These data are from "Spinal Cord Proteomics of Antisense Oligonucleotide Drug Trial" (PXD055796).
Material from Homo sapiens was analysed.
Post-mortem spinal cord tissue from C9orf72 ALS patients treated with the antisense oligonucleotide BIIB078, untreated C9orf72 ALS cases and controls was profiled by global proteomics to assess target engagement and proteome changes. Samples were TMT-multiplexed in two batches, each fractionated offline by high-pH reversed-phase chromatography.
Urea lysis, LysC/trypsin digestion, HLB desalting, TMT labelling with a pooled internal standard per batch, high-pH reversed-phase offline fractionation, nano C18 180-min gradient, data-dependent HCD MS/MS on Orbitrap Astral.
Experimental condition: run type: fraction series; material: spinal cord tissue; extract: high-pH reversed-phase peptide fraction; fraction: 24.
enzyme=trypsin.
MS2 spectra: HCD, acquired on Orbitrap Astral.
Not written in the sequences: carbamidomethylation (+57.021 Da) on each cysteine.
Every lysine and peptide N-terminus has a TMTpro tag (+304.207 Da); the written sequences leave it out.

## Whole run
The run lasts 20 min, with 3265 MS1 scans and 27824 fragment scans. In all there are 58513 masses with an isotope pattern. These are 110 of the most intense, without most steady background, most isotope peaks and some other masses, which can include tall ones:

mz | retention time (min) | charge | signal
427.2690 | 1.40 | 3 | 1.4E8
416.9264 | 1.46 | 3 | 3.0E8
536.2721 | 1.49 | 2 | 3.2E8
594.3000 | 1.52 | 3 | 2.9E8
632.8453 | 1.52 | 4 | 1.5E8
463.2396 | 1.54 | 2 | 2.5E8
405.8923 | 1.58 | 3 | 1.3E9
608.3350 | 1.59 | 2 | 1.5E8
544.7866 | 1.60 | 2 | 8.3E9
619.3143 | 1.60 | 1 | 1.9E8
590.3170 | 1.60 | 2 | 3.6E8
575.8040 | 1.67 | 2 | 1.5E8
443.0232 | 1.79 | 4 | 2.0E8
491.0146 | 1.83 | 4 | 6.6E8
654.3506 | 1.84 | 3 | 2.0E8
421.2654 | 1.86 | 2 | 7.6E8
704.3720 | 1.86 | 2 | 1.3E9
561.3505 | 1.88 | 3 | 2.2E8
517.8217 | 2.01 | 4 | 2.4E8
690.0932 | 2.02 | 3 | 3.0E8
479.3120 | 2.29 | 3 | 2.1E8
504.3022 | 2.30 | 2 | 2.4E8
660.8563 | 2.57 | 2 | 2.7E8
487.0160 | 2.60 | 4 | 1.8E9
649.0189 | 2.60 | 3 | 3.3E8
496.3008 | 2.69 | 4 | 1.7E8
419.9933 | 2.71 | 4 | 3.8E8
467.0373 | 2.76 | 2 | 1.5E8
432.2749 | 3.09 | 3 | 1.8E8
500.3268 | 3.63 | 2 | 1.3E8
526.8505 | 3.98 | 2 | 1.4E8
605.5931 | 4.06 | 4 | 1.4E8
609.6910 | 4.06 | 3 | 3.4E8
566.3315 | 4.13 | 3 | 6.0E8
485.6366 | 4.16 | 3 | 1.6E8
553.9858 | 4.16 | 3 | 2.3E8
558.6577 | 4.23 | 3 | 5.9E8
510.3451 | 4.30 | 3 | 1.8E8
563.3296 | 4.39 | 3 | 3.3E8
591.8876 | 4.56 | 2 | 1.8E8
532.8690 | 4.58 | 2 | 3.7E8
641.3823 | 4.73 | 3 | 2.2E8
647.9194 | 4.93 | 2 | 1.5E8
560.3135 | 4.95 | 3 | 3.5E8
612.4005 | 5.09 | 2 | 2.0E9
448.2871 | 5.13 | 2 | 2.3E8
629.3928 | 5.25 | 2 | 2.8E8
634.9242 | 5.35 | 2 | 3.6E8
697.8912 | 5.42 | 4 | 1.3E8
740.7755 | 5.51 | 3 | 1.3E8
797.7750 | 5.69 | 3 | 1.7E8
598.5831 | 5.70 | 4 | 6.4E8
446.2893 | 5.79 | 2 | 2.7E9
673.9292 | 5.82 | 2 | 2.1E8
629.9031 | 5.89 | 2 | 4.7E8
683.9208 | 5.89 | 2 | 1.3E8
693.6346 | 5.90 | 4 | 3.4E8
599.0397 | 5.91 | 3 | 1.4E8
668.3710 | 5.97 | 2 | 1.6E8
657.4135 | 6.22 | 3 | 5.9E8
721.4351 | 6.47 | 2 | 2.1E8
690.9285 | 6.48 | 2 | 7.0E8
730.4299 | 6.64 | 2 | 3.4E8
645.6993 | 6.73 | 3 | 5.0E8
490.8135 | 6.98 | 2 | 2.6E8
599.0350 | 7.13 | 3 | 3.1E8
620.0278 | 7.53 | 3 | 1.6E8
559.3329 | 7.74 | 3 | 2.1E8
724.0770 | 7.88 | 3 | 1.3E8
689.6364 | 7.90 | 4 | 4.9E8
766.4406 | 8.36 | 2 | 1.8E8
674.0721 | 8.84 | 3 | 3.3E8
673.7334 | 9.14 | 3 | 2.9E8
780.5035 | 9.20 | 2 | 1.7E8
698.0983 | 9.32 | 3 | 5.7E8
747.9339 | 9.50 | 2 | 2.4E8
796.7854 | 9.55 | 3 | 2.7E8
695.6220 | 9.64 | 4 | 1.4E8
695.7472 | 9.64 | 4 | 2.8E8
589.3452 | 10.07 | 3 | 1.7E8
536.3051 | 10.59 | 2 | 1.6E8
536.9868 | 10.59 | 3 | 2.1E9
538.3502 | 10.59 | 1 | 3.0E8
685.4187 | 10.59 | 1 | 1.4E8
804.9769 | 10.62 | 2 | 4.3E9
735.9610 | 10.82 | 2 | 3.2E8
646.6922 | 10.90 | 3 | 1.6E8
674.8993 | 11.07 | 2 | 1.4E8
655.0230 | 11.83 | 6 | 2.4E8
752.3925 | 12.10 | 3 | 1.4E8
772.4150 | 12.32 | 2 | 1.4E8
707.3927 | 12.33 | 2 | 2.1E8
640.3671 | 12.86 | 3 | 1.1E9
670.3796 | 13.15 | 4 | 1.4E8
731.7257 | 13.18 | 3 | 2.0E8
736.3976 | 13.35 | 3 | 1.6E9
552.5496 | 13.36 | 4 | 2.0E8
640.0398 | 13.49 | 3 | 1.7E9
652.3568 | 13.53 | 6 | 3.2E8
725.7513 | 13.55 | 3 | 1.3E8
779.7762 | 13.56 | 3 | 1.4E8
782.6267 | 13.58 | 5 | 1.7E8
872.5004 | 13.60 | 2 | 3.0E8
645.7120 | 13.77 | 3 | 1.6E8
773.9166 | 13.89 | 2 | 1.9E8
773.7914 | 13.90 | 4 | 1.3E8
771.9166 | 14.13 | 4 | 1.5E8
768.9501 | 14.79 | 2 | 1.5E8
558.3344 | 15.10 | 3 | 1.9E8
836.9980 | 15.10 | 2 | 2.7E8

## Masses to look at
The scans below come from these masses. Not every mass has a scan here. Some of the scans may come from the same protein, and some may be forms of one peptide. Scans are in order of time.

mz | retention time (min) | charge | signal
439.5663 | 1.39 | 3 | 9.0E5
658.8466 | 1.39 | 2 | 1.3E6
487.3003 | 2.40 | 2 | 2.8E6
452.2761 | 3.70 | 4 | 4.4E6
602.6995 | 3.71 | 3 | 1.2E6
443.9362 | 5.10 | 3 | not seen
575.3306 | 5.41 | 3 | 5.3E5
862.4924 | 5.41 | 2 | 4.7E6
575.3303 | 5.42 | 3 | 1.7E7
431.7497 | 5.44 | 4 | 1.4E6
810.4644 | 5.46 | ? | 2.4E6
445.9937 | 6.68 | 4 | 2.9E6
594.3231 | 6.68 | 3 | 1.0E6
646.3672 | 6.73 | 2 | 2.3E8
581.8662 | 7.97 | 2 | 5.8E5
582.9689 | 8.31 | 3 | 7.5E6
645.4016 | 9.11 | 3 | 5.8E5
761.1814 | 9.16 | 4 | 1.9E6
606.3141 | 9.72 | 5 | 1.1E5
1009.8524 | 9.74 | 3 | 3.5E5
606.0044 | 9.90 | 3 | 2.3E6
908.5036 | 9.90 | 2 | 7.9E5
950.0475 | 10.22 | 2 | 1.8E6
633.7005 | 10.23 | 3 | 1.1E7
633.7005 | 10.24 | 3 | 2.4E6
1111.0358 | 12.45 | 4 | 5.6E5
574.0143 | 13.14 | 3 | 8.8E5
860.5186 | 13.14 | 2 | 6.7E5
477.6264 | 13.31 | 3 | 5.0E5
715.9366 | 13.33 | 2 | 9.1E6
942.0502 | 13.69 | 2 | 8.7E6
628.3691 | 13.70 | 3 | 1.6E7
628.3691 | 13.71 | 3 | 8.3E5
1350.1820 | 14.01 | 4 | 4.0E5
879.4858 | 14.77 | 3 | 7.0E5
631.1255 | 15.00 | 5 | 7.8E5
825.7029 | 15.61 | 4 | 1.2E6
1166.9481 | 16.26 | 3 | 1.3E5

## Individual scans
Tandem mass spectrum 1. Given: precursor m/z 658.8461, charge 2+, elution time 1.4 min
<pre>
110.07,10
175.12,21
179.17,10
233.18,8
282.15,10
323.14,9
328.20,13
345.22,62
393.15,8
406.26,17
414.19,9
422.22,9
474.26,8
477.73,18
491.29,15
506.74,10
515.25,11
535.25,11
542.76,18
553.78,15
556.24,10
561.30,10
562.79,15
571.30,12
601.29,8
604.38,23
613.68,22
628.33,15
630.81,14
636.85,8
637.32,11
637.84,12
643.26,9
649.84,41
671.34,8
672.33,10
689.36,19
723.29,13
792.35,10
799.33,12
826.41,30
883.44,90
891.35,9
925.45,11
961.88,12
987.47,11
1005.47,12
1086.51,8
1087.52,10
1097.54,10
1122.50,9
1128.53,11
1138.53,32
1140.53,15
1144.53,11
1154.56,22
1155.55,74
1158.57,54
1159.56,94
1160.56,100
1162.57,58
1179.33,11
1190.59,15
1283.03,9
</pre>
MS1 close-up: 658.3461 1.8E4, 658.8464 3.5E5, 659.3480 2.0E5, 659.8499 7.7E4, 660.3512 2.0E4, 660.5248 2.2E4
Proposed peptides:
* EGHQSEGLR | confident
From: 1-phosphatidylinositol 4,5-bisphosphate phosphodiesterase delta-3 (PLCD3, Q8N3E9)
Peak assignments: 175.12 y(1) | 345.22 y(3) | 474.26 y(4) | 561.30 y(5) | 689.36 y(6) | 826.41 y(7) | 883.44 y(8) | 628.33 b(3) | 422.22 b(5)(2+) | 515.25 b(7)(2+) | 328.20 y(3)-NH3 | 671.34 y(6)-H2O | 672.33 y(6)-NH3 | 477.73 b(6)-H2O(2+) | 506.74 b(7)-NH3(2+) | 562.79 b(8)-H2O(2+) | 406.26 a(1) | 649.84 precursor-H2O(2+) | 323.14 int GHQ | 110.07 immonium H

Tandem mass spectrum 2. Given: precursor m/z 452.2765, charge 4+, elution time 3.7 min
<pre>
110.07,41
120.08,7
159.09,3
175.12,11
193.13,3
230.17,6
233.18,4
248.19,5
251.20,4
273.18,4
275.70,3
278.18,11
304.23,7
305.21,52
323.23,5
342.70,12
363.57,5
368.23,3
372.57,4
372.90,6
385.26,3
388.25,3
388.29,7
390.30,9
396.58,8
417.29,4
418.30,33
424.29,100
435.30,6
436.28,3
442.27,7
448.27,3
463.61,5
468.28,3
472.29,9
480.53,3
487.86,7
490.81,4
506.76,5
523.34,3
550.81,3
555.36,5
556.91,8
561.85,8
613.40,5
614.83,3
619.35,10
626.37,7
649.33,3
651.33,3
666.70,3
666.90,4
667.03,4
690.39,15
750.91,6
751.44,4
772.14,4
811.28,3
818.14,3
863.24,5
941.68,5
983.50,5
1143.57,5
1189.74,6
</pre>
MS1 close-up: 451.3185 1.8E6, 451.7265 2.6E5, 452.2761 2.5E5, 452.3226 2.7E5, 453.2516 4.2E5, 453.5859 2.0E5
Proposed peptides:
* IHEKAFSPLR | confident
From: Biglycan (BGN, P21810)
Peak assignments: 175.12 y(1) | 385.26 y(3) | 193.13 y(3)(2+) | 472.29 y(4) | 619.35 y(5) | 690.39 y(6) | 561.85 y(7)(2+) | 626.37 y(8)(2+) | 463.61 y(9)(3+) | 418.30 b(1) | 555.36 b(2) | 278.18 b(2)(2+) | 342.70 b(3)(2+) | 372.90 b(4)(3+) | 396.58 b(5)(3+) | 368.23 y(3)-NH3 | 751.44 b(8)-NH3(2+) | 390.30 a(1) | 110.07 immonium H | 120.08 immonium F | 305.21 cleaved tag

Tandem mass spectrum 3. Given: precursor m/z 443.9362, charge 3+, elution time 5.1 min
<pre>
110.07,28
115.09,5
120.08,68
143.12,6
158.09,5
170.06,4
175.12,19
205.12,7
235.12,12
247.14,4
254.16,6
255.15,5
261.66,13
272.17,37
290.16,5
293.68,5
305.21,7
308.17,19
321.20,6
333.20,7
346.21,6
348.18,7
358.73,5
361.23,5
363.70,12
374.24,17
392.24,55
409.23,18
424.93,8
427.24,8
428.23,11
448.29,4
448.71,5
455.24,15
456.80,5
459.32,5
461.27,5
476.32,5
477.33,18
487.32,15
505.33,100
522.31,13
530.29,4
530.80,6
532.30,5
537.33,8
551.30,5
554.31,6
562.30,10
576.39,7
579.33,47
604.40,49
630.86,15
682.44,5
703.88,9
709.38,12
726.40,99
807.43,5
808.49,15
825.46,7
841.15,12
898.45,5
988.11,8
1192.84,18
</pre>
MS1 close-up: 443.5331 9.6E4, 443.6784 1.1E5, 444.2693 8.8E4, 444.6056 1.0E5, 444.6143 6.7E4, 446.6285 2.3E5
Proposed peptides:
* SIVFGIHPR | confident
From: Schlafen family member 11 (SLFN11, Q7Z7L1) (or a close relative)
Peak assignments: 175.12 y(1) | 272.17 y(2) | 409.23 y(3) | 205.12 y(3)(2+) | 522.31 y(4) | 261.66 y(4)(2+) | 579.33 y(5) | 726.40 y(6) | 363.70 y(6)(2+) | 825.46 y(7) | 392.24 b(1) | 505.33 b(2) | 604.40 b(3) | 808.49 b(5) | 158.09 y(1)-NH3 | 254.16 y(2)-H2O | 255.15 y(2)-NH3 | 562.30 y(5)-NH3 | 709.38 y(6)-NH3 | 461.27 y(8)-NH3(2+) | 487.32 b(2)-H2O | 477.33 a(2) | 235.12 int HP | 247.14 int VF | 308.17 int GIH | 455.24 int FGIH | 110.07 immonium H | 120.08 immonium F | 305.21 cleaved tag

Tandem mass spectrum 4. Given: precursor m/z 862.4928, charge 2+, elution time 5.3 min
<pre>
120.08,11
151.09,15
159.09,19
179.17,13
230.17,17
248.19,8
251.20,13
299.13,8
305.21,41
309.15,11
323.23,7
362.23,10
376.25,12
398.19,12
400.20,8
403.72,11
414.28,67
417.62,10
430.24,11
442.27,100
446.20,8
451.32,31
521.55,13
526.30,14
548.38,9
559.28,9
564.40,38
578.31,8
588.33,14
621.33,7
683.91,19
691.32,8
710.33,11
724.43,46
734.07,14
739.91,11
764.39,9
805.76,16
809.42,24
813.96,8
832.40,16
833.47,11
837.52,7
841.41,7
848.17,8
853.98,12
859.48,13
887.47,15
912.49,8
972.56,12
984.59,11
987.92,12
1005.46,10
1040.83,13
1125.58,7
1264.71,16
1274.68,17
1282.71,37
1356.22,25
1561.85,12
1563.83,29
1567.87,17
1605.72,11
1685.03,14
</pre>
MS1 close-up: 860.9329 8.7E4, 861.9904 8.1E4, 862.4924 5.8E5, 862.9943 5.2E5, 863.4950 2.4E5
Proposed peptides:
* HPNSFICLK | confident
From: Mimecan (OGN, P20774)
Peak assignments: 451.32 y(1) | 564.40 y(2) | 724.43 y(3) | 837.52 y(4) | 984.59 y(5) | 1282.71 y(8) | 442.27 b(1) | 887.47 b(5) | 1264.71 y(8)-H2O | 414.28 a(1) | 859.48 a(5) | 853.98 precursor-NH3(2+) | 299.13 int PNS | 446.20 int PNSF | 559.28 int PNSFI | 120.08 immonium F | 305.21 cleaved tag

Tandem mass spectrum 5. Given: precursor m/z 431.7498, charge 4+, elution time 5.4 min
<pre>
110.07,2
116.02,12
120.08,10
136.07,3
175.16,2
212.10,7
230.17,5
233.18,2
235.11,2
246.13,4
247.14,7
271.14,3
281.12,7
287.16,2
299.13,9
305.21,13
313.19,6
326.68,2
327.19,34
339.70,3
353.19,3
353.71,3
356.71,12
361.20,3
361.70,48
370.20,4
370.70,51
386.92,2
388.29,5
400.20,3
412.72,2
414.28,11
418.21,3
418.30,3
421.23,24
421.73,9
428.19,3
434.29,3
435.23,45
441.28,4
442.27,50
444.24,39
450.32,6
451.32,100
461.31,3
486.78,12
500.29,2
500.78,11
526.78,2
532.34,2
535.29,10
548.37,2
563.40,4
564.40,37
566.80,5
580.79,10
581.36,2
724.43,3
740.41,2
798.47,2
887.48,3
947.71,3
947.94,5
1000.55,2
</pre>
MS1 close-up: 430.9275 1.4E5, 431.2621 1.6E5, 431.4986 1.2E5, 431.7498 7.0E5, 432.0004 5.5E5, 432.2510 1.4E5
Same neutral mass as scan 4, in a different charge state and at about the same time. Shared peaks include that scan's b(1), b(5), y(1), y(2) and y(3).
Proposed peptides:
* HPNSFICLK | confident
From: Mimecan (OGN, P20774)
Peak assignments: 451.32 y(1) | 564.40 y(2) | 724.43 y(3) | 442.27 b(1) | 327.19 b(3)(2+) | 740.41 b(4) | 370.70 b(4)(2+) | 887.48 b(5) | 444.24 b(5)(2+) | 1000.55 b(6) | 500.78 b(6)(2+) | 580.79 b(7)(2+) | 434.29 y(1)-NH3 | 361.70 b(4)-H2O(2+) | 435.23 b(5)-H2O(2+) | 414.28 a(1) | 212.10 int PN | 235.11 int SF | 281.12 int PNS-H2O | 299.13 int PNS | 110.07 immonium H | 120.08 immonium F | 305.21 cleaved tag

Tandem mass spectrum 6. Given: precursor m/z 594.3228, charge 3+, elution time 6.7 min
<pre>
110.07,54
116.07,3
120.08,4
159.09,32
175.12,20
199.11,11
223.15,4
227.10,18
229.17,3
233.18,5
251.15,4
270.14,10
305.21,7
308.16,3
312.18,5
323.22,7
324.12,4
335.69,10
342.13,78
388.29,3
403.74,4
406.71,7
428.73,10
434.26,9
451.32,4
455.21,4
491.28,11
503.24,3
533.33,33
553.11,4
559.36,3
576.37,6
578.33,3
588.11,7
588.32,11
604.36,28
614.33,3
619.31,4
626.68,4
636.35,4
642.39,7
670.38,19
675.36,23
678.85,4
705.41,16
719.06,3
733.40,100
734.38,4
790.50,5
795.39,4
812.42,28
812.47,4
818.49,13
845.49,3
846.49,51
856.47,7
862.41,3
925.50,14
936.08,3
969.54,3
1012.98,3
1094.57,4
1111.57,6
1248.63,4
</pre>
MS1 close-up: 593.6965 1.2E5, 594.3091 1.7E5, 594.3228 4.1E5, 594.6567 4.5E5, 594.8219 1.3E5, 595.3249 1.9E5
Proposed peptides:
* LDHWIHSYLHR | confident
From: 1-phosphatidylinositol 4,5-bisphosphate phosphodiesterase delta-3 (PLCD3, Q8N3E9)
Peak assignments: 175.12 y(1) | 312.18 y(2) | 588.32 y(4) | 675.36 y(5) | 812.42 y(6) | 406.71 y(6)(2+) | 925.50 y(7) | 1111.57 y(8) | 1248.63 y(9) | 533.33 b(2) | 670.38 b(3) | 335.69 b(3)(2+) | 856.47 b(4) | 428.73 b(4)(2+) | 969.54 b(5) | 678.85 b(8)(2+) | 795.39 y(6)-NH3 | 1094.57 y(8)-NH3 | 642.39 a(3) | 110.07 immonium H | 159.09 immonium W | 305.21 cleaved tag

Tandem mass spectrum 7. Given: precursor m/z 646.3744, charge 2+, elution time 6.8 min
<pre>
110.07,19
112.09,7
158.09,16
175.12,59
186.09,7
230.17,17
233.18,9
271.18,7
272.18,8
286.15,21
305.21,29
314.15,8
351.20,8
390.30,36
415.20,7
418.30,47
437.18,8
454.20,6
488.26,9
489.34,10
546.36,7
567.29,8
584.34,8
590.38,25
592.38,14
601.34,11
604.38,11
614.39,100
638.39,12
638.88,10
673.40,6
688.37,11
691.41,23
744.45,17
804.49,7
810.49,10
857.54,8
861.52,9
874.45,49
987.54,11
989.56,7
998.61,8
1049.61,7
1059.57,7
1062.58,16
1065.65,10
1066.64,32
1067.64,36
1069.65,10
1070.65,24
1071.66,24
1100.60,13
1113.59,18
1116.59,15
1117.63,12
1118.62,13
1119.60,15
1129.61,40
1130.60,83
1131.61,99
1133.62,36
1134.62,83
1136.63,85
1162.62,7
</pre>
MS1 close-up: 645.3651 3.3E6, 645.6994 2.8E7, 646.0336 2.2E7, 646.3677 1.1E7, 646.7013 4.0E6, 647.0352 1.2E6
Proposed peptides:
* LWSLGQQR | confident
From: WD repeat-containing protein 48 (WDR48, Q8TAF3)
Peak assignments: 175.12 y(1) | 488.26 y(4) | 601.34 y(5) | 688.37 y(6) | 874.45 y(7) | 418.30 b(1) | 604.38 b(2) | 691.41 b(3) | 804.49 b(4) | 861.52 b(5) | 989.56 b(6) | 1117.63 b(7) | 158.09 y(1)-NH3 | 286.15 y(2)-NH3 | 673.40 b(3)-H2O | 1100.60 b(7)-NH3 | 390.30 a(1) | 314.15 int GQQ | 112.09 immonium R-NH3 | 305.21 cleaved tag

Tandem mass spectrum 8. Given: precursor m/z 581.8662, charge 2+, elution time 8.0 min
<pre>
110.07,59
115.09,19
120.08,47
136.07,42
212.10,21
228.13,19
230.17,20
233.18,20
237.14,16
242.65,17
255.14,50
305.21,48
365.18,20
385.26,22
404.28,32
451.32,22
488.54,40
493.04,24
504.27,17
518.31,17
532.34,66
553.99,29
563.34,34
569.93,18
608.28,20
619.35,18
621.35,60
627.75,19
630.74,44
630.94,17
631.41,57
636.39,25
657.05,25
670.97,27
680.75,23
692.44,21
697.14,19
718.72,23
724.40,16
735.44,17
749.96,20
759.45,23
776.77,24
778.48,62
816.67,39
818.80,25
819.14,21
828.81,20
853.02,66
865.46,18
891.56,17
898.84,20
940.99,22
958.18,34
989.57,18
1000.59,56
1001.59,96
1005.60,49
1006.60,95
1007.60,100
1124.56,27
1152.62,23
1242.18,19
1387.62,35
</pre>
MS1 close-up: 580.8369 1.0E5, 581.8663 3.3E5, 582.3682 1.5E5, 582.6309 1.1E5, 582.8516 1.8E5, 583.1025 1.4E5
Proposed peptides:
* VQVFLPR | fairly confident
From: Serpin B8 (SERPINB8, P50452)
Peak assignments: 385.26 y(3) | 759.45 y(6) | 404.28 b(1) | 532.34 b(2) | 631.41 b(3) | 778.48 b(4) | 891.56 b(5) | 255.14 y(2)-NH3 | 120.08 immonium F | 305.21 cleaved tag

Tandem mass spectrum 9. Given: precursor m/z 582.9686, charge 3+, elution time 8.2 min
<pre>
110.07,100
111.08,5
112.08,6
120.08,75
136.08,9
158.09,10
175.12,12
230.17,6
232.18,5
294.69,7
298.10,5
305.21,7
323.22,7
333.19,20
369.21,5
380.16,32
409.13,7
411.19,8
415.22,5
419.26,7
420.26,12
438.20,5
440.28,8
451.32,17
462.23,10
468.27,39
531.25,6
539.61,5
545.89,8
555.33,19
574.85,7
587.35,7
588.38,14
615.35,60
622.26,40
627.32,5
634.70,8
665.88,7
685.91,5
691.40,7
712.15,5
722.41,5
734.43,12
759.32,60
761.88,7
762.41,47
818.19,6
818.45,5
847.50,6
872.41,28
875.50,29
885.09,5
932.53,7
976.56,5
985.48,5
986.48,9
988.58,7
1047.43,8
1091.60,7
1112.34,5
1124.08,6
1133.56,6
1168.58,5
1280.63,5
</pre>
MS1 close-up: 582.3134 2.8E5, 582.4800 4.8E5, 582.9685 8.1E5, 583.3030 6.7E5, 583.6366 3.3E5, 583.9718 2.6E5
Proposed peptides:
* YFFLIHCEGTR | confident
From: 1-acyl-sn-glycerol-3-phosphate acyltransferase delta (AGPAT4, Q9NRZ5)
Peak assignments: 175.12 y(1) | 333.19 y(3) | 462.23 y(4) | 622.26 y(5) | 759.32 y(6) | 380.16 y(6)(2+) | 872.41 y(7) | 985.48 y(8) | 468.27 b(1) | 615.35 b(2) | 762.41 b(3) | 875.50 b(4) | 988.58 b(5) | 158.09 y(1)-NH3 | 440.28 a(1) | 587.35 a(2) | 734.43 a(3) | 847.50 a(4) | 298.10 int HC | 110.07 immonium H | 120.08 immonium F | 136.08 immonium Y | 305.21 cleaved tag

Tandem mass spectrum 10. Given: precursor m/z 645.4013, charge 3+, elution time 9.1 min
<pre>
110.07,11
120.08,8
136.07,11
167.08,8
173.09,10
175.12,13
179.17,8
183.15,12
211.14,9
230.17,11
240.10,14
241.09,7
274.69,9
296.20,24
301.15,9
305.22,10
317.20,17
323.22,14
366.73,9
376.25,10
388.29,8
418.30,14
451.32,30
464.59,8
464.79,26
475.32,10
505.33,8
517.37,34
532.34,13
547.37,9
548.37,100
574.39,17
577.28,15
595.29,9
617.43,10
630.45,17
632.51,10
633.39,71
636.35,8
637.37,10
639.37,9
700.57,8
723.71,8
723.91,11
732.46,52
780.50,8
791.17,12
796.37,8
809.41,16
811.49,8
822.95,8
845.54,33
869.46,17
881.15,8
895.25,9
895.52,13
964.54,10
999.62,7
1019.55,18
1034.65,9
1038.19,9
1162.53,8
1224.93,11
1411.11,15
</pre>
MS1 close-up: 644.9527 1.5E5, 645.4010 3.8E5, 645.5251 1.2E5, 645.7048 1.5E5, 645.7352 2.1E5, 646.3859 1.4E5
Proposed peptides:
* SIQVLTAQQLPK | confident
From: 1-phosphatidylinositol 4,5-bisphosphate phosphodiesterase delta-3 (PLCD3, Q8N3E9)
Peak assignments: 451.32 y(1) | 548.37 y(2) | 274.69 y(2)(2+) | 505.33 b(2) | 633.39 b(3) | 732.46 b(4) | 845.54 b(5) | 999.62 b(7)-H2O | 301.15 int TAQ

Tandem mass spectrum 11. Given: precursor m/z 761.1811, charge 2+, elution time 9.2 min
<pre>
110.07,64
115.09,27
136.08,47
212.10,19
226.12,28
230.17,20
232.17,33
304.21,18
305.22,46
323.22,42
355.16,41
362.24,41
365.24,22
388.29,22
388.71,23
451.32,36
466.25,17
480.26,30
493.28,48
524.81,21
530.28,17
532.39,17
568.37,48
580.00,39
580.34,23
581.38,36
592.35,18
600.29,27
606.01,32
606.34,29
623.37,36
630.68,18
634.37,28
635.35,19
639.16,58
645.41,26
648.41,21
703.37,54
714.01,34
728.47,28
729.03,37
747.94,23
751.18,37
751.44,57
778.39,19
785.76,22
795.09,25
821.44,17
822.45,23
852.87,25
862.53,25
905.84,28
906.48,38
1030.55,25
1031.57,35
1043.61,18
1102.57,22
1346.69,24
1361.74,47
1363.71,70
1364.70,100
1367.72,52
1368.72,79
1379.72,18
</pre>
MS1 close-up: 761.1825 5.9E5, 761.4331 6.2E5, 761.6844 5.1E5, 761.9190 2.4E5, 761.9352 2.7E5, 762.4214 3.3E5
Proposed peptides: not identified

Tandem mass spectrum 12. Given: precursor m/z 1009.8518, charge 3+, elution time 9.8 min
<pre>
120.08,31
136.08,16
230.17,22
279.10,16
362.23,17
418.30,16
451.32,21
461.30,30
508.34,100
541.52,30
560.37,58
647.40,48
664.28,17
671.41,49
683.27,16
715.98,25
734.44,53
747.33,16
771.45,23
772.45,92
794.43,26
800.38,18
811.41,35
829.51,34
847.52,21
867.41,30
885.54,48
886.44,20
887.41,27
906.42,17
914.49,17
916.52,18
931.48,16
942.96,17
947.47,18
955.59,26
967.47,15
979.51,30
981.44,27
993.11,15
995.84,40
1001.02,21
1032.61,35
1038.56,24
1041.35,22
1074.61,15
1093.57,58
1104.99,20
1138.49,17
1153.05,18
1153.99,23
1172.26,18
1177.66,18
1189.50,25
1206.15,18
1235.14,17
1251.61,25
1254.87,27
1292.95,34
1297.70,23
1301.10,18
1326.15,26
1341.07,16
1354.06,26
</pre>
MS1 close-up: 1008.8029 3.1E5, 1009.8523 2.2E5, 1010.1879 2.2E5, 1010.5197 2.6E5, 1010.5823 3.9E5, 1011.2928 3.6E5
Proposed peptides:
* GVVSM[+15.9949]ANNGPNTNGSQFFITYGK | confident
From: Peptidyl-prolyl cis-trans isomerase-like 3 (PPIL3, Q9H2H8)
Peak assignments: 451.32 y(1) | 508.34 y(2) | 671.41 y(3) | 772.45 y(4) | 885.54 y(5) | 1032.61 y(6) | 362.23 b(1) | 461.30 b(2) | 560.37 b(3) | 647.40 b(4) | 794.43 b(5) | 979.51 b(7) | 1093.57 b(8) | 120.08 immonium F | 136.08 immonium Y

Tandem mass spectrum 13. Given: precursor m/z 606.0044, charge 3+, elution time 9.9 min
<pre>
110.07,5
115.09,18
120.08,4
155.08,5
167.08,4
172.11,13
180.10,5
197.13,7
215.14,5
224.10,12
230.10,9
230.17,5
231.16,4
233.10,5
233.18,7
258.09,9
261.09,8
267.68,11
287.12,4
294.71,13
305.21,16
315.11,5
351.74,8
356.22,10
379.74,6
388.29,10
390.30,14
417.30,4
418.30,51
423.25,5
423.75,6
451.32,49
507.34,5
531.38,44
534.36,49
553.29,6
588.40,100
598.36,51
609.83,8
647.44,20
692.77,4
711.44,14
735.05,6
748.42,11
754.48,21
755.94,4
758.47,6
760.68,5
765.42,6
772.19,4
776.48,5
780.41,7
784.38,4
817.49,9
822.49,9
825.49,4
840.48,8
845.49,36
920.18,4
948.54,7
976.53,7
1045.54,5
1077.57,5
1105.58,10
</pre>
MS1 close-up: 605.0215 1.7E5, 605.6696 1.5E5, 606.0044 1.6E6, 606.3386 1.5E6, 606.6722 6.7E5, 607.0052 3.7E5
Proposed peptides:
* LLGPCMEIM[+15.9949]K | confident
From: cAMP-dependent protein kinase type II-beta regulatory subunit (PRKAR2B, P31323)
Peak assignments: 451.32 y(1) | 598.36 y(2) | 711.44 y(3) | 356.22 y(3)(2+) | 840.48 y(4) | 418.30 b(1) | 531.38 b(2) | 588.40 b(3) | 845.49 b(5) | 976.53 b(6) | 1105.58 b(7) | 534.36 y(2)-CH4SO | 647.44 y(3)-CH4SO | 776.48 y(4)-CH4SO | 390.30 a(1) | 817.49 a(5) | 948.54 a(6) | 1077.57 a(7) | 155.08 int GP | 230.10 int PC-CO | 233.10 int ME-CO | 258.09 int PC | 261.09 int ME | 315.11 int GPC | 305.21 cleaved tag

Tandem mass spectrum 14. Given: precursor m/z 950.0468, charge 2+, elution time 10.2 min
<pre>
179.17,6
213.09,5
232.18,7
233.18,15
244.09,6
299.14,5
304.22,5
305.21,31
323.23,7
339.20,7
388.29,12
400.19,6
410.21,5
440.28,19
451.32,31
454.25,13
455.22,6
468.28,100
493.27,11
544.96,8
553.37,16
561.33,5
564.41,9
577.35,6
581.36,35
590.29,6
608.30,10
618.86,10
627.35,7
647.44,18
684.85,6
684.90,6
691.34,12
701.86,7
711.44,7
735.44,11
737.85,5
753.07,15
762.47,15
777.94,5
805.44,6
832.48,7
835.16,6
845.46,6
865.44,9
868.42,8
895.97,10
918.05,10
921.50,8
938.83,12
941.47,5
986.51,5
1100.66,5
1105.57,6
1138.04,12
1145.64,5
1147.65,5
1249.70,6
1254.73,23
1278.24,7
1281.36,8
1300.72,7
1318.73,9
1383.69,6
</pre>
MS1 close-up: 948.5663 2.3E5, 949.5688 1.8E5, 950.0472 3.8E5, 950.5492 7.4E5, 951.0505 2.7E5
Proposed peptides:
* YLPGPLQDM[+15.9949]LK | confident
From: Complexin-1 (CPLX1, O14810)
Peak assignments: 451.32 y(1) | 564.41 y(2) | 711.44 y(3) | 1318.73 y(9) | 468.28 b(1) | 581.36 b(2) | 735.44 b(4) | 832.48 b(5) | 647.44 y(3)-CH4SO | 762.47 y(4)-CH4SO | 1100.66 y(7)-CH4SO | 1147.65 y(7)-NH3 | 1300.72 y(9)-H2O | 440.28 a(1) | 553.37 a(2) | 918.05 precursor-CH4SO(2+) | 339.20 int PLQ | 305.21 cleaved tag

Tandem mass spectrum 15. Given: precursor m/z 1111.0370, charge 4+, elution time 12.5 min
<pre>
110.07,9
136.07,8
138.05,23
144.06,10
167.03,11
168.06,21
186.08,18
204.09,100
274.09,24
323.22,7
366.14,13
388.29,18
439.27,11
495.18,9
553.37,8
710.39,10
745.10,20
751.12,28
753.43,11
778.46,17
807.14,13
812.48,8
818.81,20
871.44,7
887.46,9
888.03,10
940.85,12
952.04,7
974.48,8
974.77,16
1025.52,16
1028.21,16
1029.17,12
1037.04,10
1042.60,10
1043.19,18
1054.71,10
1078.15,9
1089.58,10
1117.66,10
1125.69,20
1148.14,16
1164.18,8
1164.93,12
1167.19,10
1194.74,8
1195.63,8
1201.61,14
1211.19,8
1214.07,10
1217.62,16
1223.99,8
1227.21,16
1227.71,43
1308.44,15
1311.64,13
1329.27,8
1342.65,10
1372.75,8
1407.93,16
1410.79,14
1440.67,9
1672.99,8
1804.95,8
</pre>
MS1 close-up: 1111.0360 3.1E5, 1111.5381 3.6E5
Proposed peptides: unknown

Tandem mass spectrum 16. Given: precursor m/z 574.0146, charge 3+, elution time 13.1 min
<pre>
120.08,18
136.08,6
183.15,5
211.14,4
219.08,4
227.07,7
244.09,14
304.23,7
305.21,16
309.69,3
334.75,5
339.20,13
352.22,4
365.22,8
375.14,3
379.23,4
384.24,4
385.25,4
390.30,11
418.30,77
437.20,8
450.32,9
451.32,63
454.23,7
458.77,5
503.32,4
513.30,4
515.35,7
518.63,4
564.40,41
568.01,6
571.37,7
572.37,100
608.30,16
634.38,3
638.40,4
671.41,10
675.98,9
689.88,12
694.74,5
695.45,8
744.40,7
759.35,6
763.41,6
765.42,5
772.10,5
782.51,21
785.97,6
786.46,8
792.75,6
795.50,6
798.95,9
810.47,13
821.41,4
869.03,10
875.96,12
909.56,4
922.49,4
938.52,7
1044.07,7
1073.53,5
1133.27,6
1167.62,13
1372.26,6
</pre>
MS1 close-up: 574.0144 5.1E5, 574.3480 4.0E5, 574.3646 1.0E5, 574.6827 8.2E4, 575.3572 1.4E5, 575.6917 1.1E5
Proposed peptides:
* LPGPLQDMLK | confident
From: Complexin-1 (CPLX1, O14810)
Peak assignments: 451.32 y(1) | 564.40 y(2) | 695.45 y(3) | 810.47 y(4) | 938.52 y(5) | 418.30 b(1) | 515.35 b(2) | 572.37 b(3) | 782.51 b(5) | 390.30 a(1) | 568.01 precursor-H2O(3+) | 183.15 int PL-CO | 211.14 int PL | 244.09 int QD | 339.20 int PLQ | 365.22 int PGPL | 375.14 int QDM | 454.23 int PLQD | 608.30 int PGPLQD | 305.21 cleaved tag

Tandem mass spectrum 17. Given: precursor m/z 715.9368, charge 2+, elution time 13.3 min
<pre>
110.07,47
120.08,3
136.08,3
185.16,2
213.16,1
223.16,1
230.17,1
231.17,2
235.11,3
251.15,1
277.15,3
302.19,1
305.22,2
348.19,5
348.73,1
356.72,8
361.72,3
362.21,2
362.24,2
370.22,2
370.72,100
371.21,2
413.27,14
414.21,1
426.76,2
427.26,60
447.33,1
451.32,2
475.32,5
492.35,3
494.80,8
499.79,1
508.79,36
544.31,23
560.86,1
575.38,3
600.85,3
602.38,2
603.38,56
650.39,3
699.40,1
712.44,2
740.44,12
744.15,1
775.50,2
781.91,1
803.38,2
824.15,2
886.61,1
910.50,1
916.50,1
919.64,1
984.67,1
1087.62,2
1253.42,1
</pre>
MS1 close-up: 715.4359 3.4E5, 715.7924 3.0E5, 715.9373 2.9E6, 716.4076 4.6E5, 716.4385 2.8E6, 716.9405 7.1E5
Proposed peptides:
* GLQHLYALVL | confident
From: Biglycan (BGN, P21810)
Peak assignments: 231.17 y(2) | 362.24 b(1) | 475.32 b(2) | 603.38 b(3) | 740.44 b(4) | 427.26 b(5)(2+) | 508.79 b(6)(2+) | 1087.62 b(7) | 544.31 b(7)(2+) | 600.85 b(8)(2+) | 650.39 b(9)(2+) | 213.16 y(2)-H2O | 499.79 b(6)-H2O(2+) | 447.33 a(2) | 575.38 a(3) | 712.44 a(4) | 223.16 int HL-CO | 235.11 int YA | 251.15 int HL | 277.15 int LY | 348.19 int LYA | 414.21 int HLY | 110.07 immonium H | 136.08 immonium Y | 305.22 cleaved tag

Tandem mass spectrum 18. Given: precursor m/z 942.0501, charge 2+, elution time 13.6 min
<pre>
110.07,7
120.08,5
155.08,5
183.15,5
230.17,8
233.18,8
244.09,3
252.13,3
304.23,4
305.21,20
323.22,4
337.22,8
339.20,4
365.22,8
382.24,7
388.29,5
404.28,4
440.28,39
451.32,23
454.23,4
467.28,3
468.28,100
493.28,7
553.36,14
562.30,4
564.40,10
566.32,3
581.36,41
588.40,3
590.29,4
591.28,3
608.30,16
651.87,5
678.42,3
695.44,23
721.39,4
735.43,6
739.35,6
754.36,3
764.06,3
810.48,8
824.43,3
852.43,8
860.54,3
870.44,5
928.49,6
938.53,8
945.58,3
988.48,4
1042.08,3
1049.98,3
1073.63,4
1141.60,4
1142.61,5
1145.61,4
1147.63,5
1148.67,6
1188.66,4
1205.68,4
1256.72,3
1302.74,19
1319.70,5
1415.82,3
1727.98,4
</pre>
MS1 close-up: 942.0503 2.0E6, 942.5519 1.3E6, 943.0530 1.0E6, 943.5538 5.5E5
Compared with scan 14, the neutral mass is about 15.99 Da lighter. Shared peaks include scan 14's b(1), b(2), b(4), y(1) and y(2). Shifted by that mass: scan 14's y(3) to 695.44, y(9) to 1302.74.
Proposed peptides:
* YLPGPLQDMLK | confident
From: Complexin-1 (CPLX1, O14810)
Peak assignments: 451.32 y(1) | 564.40 y(2) | 695.44 y(3) | 810.48 y(4) | 938.53 y(5) | 1148.67 y(7) | 1205.68 y(8) | 1302.74 y(9) | 651.87 y(9)(2+) | 1415.82 y(10) | 468.28 b(1) | 581.36 b(2) | 678.42 b(3) | 735.43 b(4) | 945.58 b(6) | 1073.63 b(7) | 1188.66 b(8) | 1319.70 b(9) | 566.32 y(7)-NH3(2+) | 440.28 a(1) | 553.36 a(2) | 155.08 int PG | 244.09 int QD | 252.13 int PGP | 339.20 int PLQ | 365.22 int LPGP | 454.23 int PLQD | 493.28 int PGPLQ | 608.30 int PGPLQD | 305.21 cleaved tag

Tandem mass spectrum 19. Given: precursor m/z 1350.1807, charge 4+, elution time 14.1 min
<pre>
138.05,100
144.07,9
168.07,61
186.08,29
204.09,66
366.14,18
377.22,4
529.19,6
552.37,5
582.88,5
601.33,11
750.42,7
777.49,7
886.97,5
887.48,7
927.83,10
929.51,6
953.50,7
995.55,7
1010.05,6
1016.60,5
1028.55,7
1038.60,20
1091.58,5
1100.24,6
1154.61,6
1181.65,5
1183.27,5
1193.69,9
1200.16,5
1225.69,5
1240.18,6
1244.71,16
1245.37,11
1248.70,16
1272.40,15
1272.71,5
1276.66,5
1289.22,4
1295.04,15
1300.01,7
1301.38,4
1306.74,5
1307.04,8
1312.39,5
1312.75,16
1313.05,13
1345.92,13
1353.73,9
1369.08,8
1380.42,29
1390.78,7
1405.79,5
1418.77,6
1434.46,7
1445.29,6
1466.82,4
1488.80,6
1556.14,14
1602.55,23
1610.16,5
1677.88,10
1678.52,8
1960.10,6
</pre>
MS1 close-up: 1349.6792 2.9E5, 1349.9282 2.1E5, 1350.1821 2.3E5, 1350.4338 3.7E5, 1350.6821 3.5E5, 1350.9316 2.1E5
Proposed peptides: unassigned

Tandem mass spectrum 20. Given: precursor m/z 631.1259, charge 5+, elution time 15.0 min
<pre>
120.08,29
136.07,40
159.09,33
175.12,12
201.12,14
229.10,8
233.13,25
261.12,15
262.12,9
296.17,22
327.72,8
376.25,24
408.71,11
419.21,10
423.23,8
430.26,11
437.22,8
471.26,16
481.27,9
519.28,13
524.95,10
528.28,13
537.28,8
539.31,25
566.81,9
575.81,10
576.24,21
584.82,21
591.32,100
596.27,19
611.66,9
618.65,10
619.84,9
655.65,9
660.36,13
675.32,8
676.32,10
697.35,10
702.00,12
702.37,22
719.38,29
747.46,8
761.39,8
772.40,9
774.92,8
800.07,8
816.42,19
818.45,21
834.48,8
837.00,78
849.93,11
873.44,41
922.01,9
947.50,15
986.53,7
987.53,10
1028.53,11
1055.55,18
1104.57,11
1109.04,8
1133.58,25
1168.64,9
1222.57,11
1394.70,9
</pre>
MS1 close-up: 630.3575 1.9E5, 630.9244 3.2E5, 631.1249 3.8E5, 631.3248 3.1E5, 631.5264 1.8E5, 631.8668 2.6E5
Proposed peptides:
* AYYNGISLFNNPVPYWEVQPATFR picked at isotope +1 | confident
From: Biglycan (BGN, P21810)
Peak assignments: 175.12 y(1) | 423.23 y(3) | 591.32 y(5) | 296.17 y(5)(2+) | 719.38 y(6) | 818.45 y(7) | 947.50 y(8) | 1133.58 y(9) | 697.35 y(11)(2+) | 376.25 b(1) | 539.31 b(2) | 702.37 b(3) | 816.42 b(4) | 873.44 b(5) | 986.53 b(6) | 1055.55 b(7)-H2O | 1168.64 b(8)-H2O | 201.12 int IS | 229.10 int NN | 233.13 int PY-CO | 261.12 int PY | 262.12 int FN | 576.24 int PYWE | 675.32 int PYWEV | 120.08 immonium F | 136.07 immonium Y | 159.09 immonium W | 676.32 int PYWEV 13C | 987.53 b(6) 13C

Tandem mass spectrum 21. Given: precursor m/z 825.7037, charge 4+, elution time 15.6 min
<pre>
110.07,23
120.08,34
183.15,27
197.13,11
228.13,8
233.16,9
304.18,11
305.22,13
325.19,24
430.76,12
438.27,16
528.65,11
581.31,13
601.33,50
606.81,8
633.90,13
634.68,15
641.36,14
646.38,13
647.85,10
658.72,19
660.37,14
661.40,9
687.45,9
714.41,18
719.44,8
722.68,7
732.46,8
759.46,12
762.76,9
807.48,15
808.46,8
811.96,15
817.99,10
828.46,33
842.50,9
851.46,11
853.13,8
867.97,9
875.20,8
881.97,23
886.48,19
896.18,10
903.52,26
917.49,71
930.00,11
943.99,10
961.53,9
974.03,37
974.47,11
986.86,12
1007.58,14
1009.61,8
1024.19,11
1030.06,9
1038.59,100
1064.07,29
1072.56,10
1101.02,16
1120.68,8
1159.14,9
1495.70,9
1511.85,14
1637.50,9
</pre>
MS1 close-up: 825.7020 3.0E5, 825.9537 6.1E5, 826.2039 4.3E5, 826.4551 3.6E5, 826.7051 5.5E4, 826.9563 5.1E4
Proposed peptides:
* LNNLTFLYLDHNALESVPLNLPESLR | fairly confident
From: Mimecan (OGN, P20774)
Peak assignments: 601.33 y(5) | 714.41 y(6) | 828.46 y(7) | 1038.59 y(9) | 646.38 b(3) | 759.46 b(4) | 1007.58 b(6) | 1120.68 b(7) | 1511.85 b(10) | 881.97 b(12)(2+) | 917.49 b(13)(2+) | 974.03 b(14)(2+) | 943.99 y(17)-NH3(2+) | 842.50 b(5)-H2O | 197.13 int VP | 228.13 int NL | 325.19 int PLN | 438.27 int PLNL | 110.07 immonium H | 120.08 immonium F

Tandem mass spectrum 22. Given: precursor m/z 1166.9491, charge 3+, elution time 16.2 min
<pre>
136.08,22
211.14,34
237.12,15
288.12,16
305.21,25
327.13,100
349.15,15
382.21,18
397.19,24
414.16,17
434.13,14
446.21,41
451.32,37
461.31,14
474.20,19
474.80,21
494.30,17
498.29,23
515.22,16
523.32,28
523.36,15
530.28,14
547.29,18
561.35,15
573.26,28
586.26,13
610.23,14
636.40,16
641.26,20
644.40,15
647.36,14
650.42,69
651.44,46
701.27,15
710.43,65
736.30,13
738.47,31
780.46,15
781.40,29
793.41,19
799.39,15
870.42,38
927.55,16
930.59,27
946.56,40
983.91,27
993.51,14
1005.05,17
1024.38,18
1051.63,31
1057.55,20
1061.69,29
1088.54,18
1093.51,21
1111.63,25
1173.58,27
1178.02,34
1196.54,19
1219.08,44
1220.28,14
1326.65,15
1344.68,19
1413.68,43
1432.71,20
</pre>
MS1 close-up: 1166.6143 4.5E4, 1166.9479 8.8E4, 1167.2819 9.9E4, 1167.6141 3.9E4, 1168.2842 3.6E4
Proposed peptides:
* FVVEDYDATSPNDFVGQFTLPLSSLK picked at isotope +1 | fairly confident
From: 1-phosphatidylinositol 4,5-bisphosphate phosphodiesterase delta-3 (PLCD3, Q8N3E9)
Peak assignments: 451.32 y(1) | 651.44 y(3) | 738.47 y(4) | 474.80 y(6)(2+) | 1061.69 y(7) | 650.42 b(3) | 1057.55 b(6) | 1344.68 b(9) | 930.59 y(6)-H2O | 710.43 y(10)-H2O(2+) | 1326.65 b(9)-H2O | 1413.68 b(10)-H2O | 523.36 a(2) | 288.12 int DAT | 327.13 int PND | 414.16 int SPND | 474.20 int PNDF | 498.29 int PLSSL | 573.26 int PNDFV | 136.08 immonium Y | 305.21 cleaved tag

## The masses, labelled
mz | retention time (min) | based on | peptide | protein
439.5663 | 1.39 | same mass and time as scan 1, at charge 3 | EGHQSEGLR | PLCD3
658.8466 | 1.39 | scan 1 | EGHQSEGLR | PLCD3
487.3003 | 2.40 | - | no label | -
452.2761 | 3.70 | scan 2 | IHEKAFSPLR | BGN
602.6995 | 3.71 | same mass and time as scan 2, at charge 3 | IHEKAFSPLR | BGN
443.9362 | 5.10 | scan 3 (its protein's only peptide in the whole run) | SIVFGIHPR | SLFN11 (or a close relative) (rests on one peptide)
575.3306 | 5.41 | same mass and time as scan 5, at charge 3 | HPNSFICLK | OGN
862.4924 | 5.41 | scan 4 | HPNSFICLK | OGN
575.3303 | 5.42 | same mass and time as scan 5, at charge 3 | HPNSFICLK | OGN
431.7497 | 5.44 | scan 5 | HPNSFICLK | OGN
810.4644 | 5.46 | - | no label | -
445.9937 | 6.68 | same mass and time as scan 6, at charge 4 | LDHWIHSYLHR | PLCD3
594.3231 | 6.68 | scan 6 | LDHWIHSYLHR | PLCD3
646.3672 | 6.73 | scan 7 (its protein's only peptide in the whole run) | LWSLGQQR | WDR48 (rests on one peptide)
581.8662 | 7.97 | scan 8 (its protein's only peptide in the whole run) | VQVFLPR | SERPINB8 (rests on one peptide)
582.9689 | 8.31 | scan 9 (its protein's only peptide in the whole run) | YFFLIHCEGTR | AGPAT4 (rests on one peptide)
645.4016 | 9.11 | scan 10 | SIQVLTAQQLPK | PLCD3
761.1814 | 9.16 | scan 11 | no label | -
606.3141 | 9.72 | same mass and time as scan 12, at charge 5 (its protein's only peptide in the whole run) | GVVSM[+15.9949]ANNGPNTNGSQFFITYGK | PPIL3 (rests on one peptide)
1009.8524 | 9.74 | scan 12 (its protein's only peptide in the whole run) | GVVSM[+15.9949]ANNGPNTNGSQFFITYGK | PPIL3 (rests on one peptide)
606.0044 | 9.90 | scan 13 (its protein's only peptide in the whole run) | LLGPCMEIM[+15.9949]K | PRKAR2B (rests on one peptide)
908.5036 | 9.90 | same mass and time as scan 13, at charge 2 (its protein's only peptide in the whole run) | LLGPCMEIM[+15.9949]K | PRKAR2B (rests on one peptide)
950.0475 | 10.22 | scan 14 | YLPGPLQDM[+15.9949]LK | CPLX1
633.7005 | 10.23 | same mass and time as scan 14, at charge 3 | YLPGPLQDM[+15.9949]LK | CPLX1
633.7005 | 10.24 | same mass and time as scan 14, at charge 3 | YLPGPLQDM[+15.9949]LK | CPLX1
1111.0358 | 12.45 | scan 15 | no label | -
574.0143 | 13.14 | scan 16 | LPGPLQDMLK | CPLX1
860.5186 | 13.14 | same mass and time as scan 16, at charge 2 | LPGPLQDMLK | CPLX1
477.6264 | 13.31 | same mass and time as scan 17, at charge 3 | GLQHLYALVL | BGN
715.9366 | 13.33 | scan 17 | GLQHLYALVL | BGN
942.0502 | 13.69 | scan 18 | YLPGPLQDMLK | CPLX1
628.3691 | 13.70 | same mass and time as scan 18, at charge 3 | YLPGPLQDMLK | CPLX1
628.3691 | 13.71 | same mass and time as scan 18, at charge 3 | YLPGPLQDMLK | CPLX1
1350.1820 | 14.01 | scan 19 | no label | -
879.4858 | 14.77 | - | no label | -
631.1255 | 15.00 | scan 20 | AYYNGISLFNNPVPYWEVQPATFR picked at isotope +1 | BGN
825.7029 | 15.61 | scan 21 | LNNLTFLYLDHNALESVPLNLPESLR | OGN
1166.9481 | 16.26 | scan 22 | FVVEDYDATSPNDFVGQFTLPLSSLK picked at isotope +1 | PLCD3

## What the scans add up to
- Scans 1, 6, 10 and 22: 4 peptides of 1-phosphatidylinositol 4,5-bisphosphate phosphodiesterase delta-3 (PLCD3, Q8N3E9). These scans cover residues 119-127, 183-193, 663-674 and 734-759 of its 789 residues.
- Scans 2, 17 and 20: 3 peptides of Biglycan (BGN, P21810). These scans cover residues 112-121, 129-138 and 330-353 of its 368 residues.
- Scans 4, 5 and 21: 2 peptides of Mimecan (OGN, P20774). These scans cover residues 212-237 and 282-290 of its 298 residues.
- Scans 14, 16 and 18: 2 peptides of Complexin-1 (CPLX1, O14810). These scans cover residues 123-133 of its 134 residues.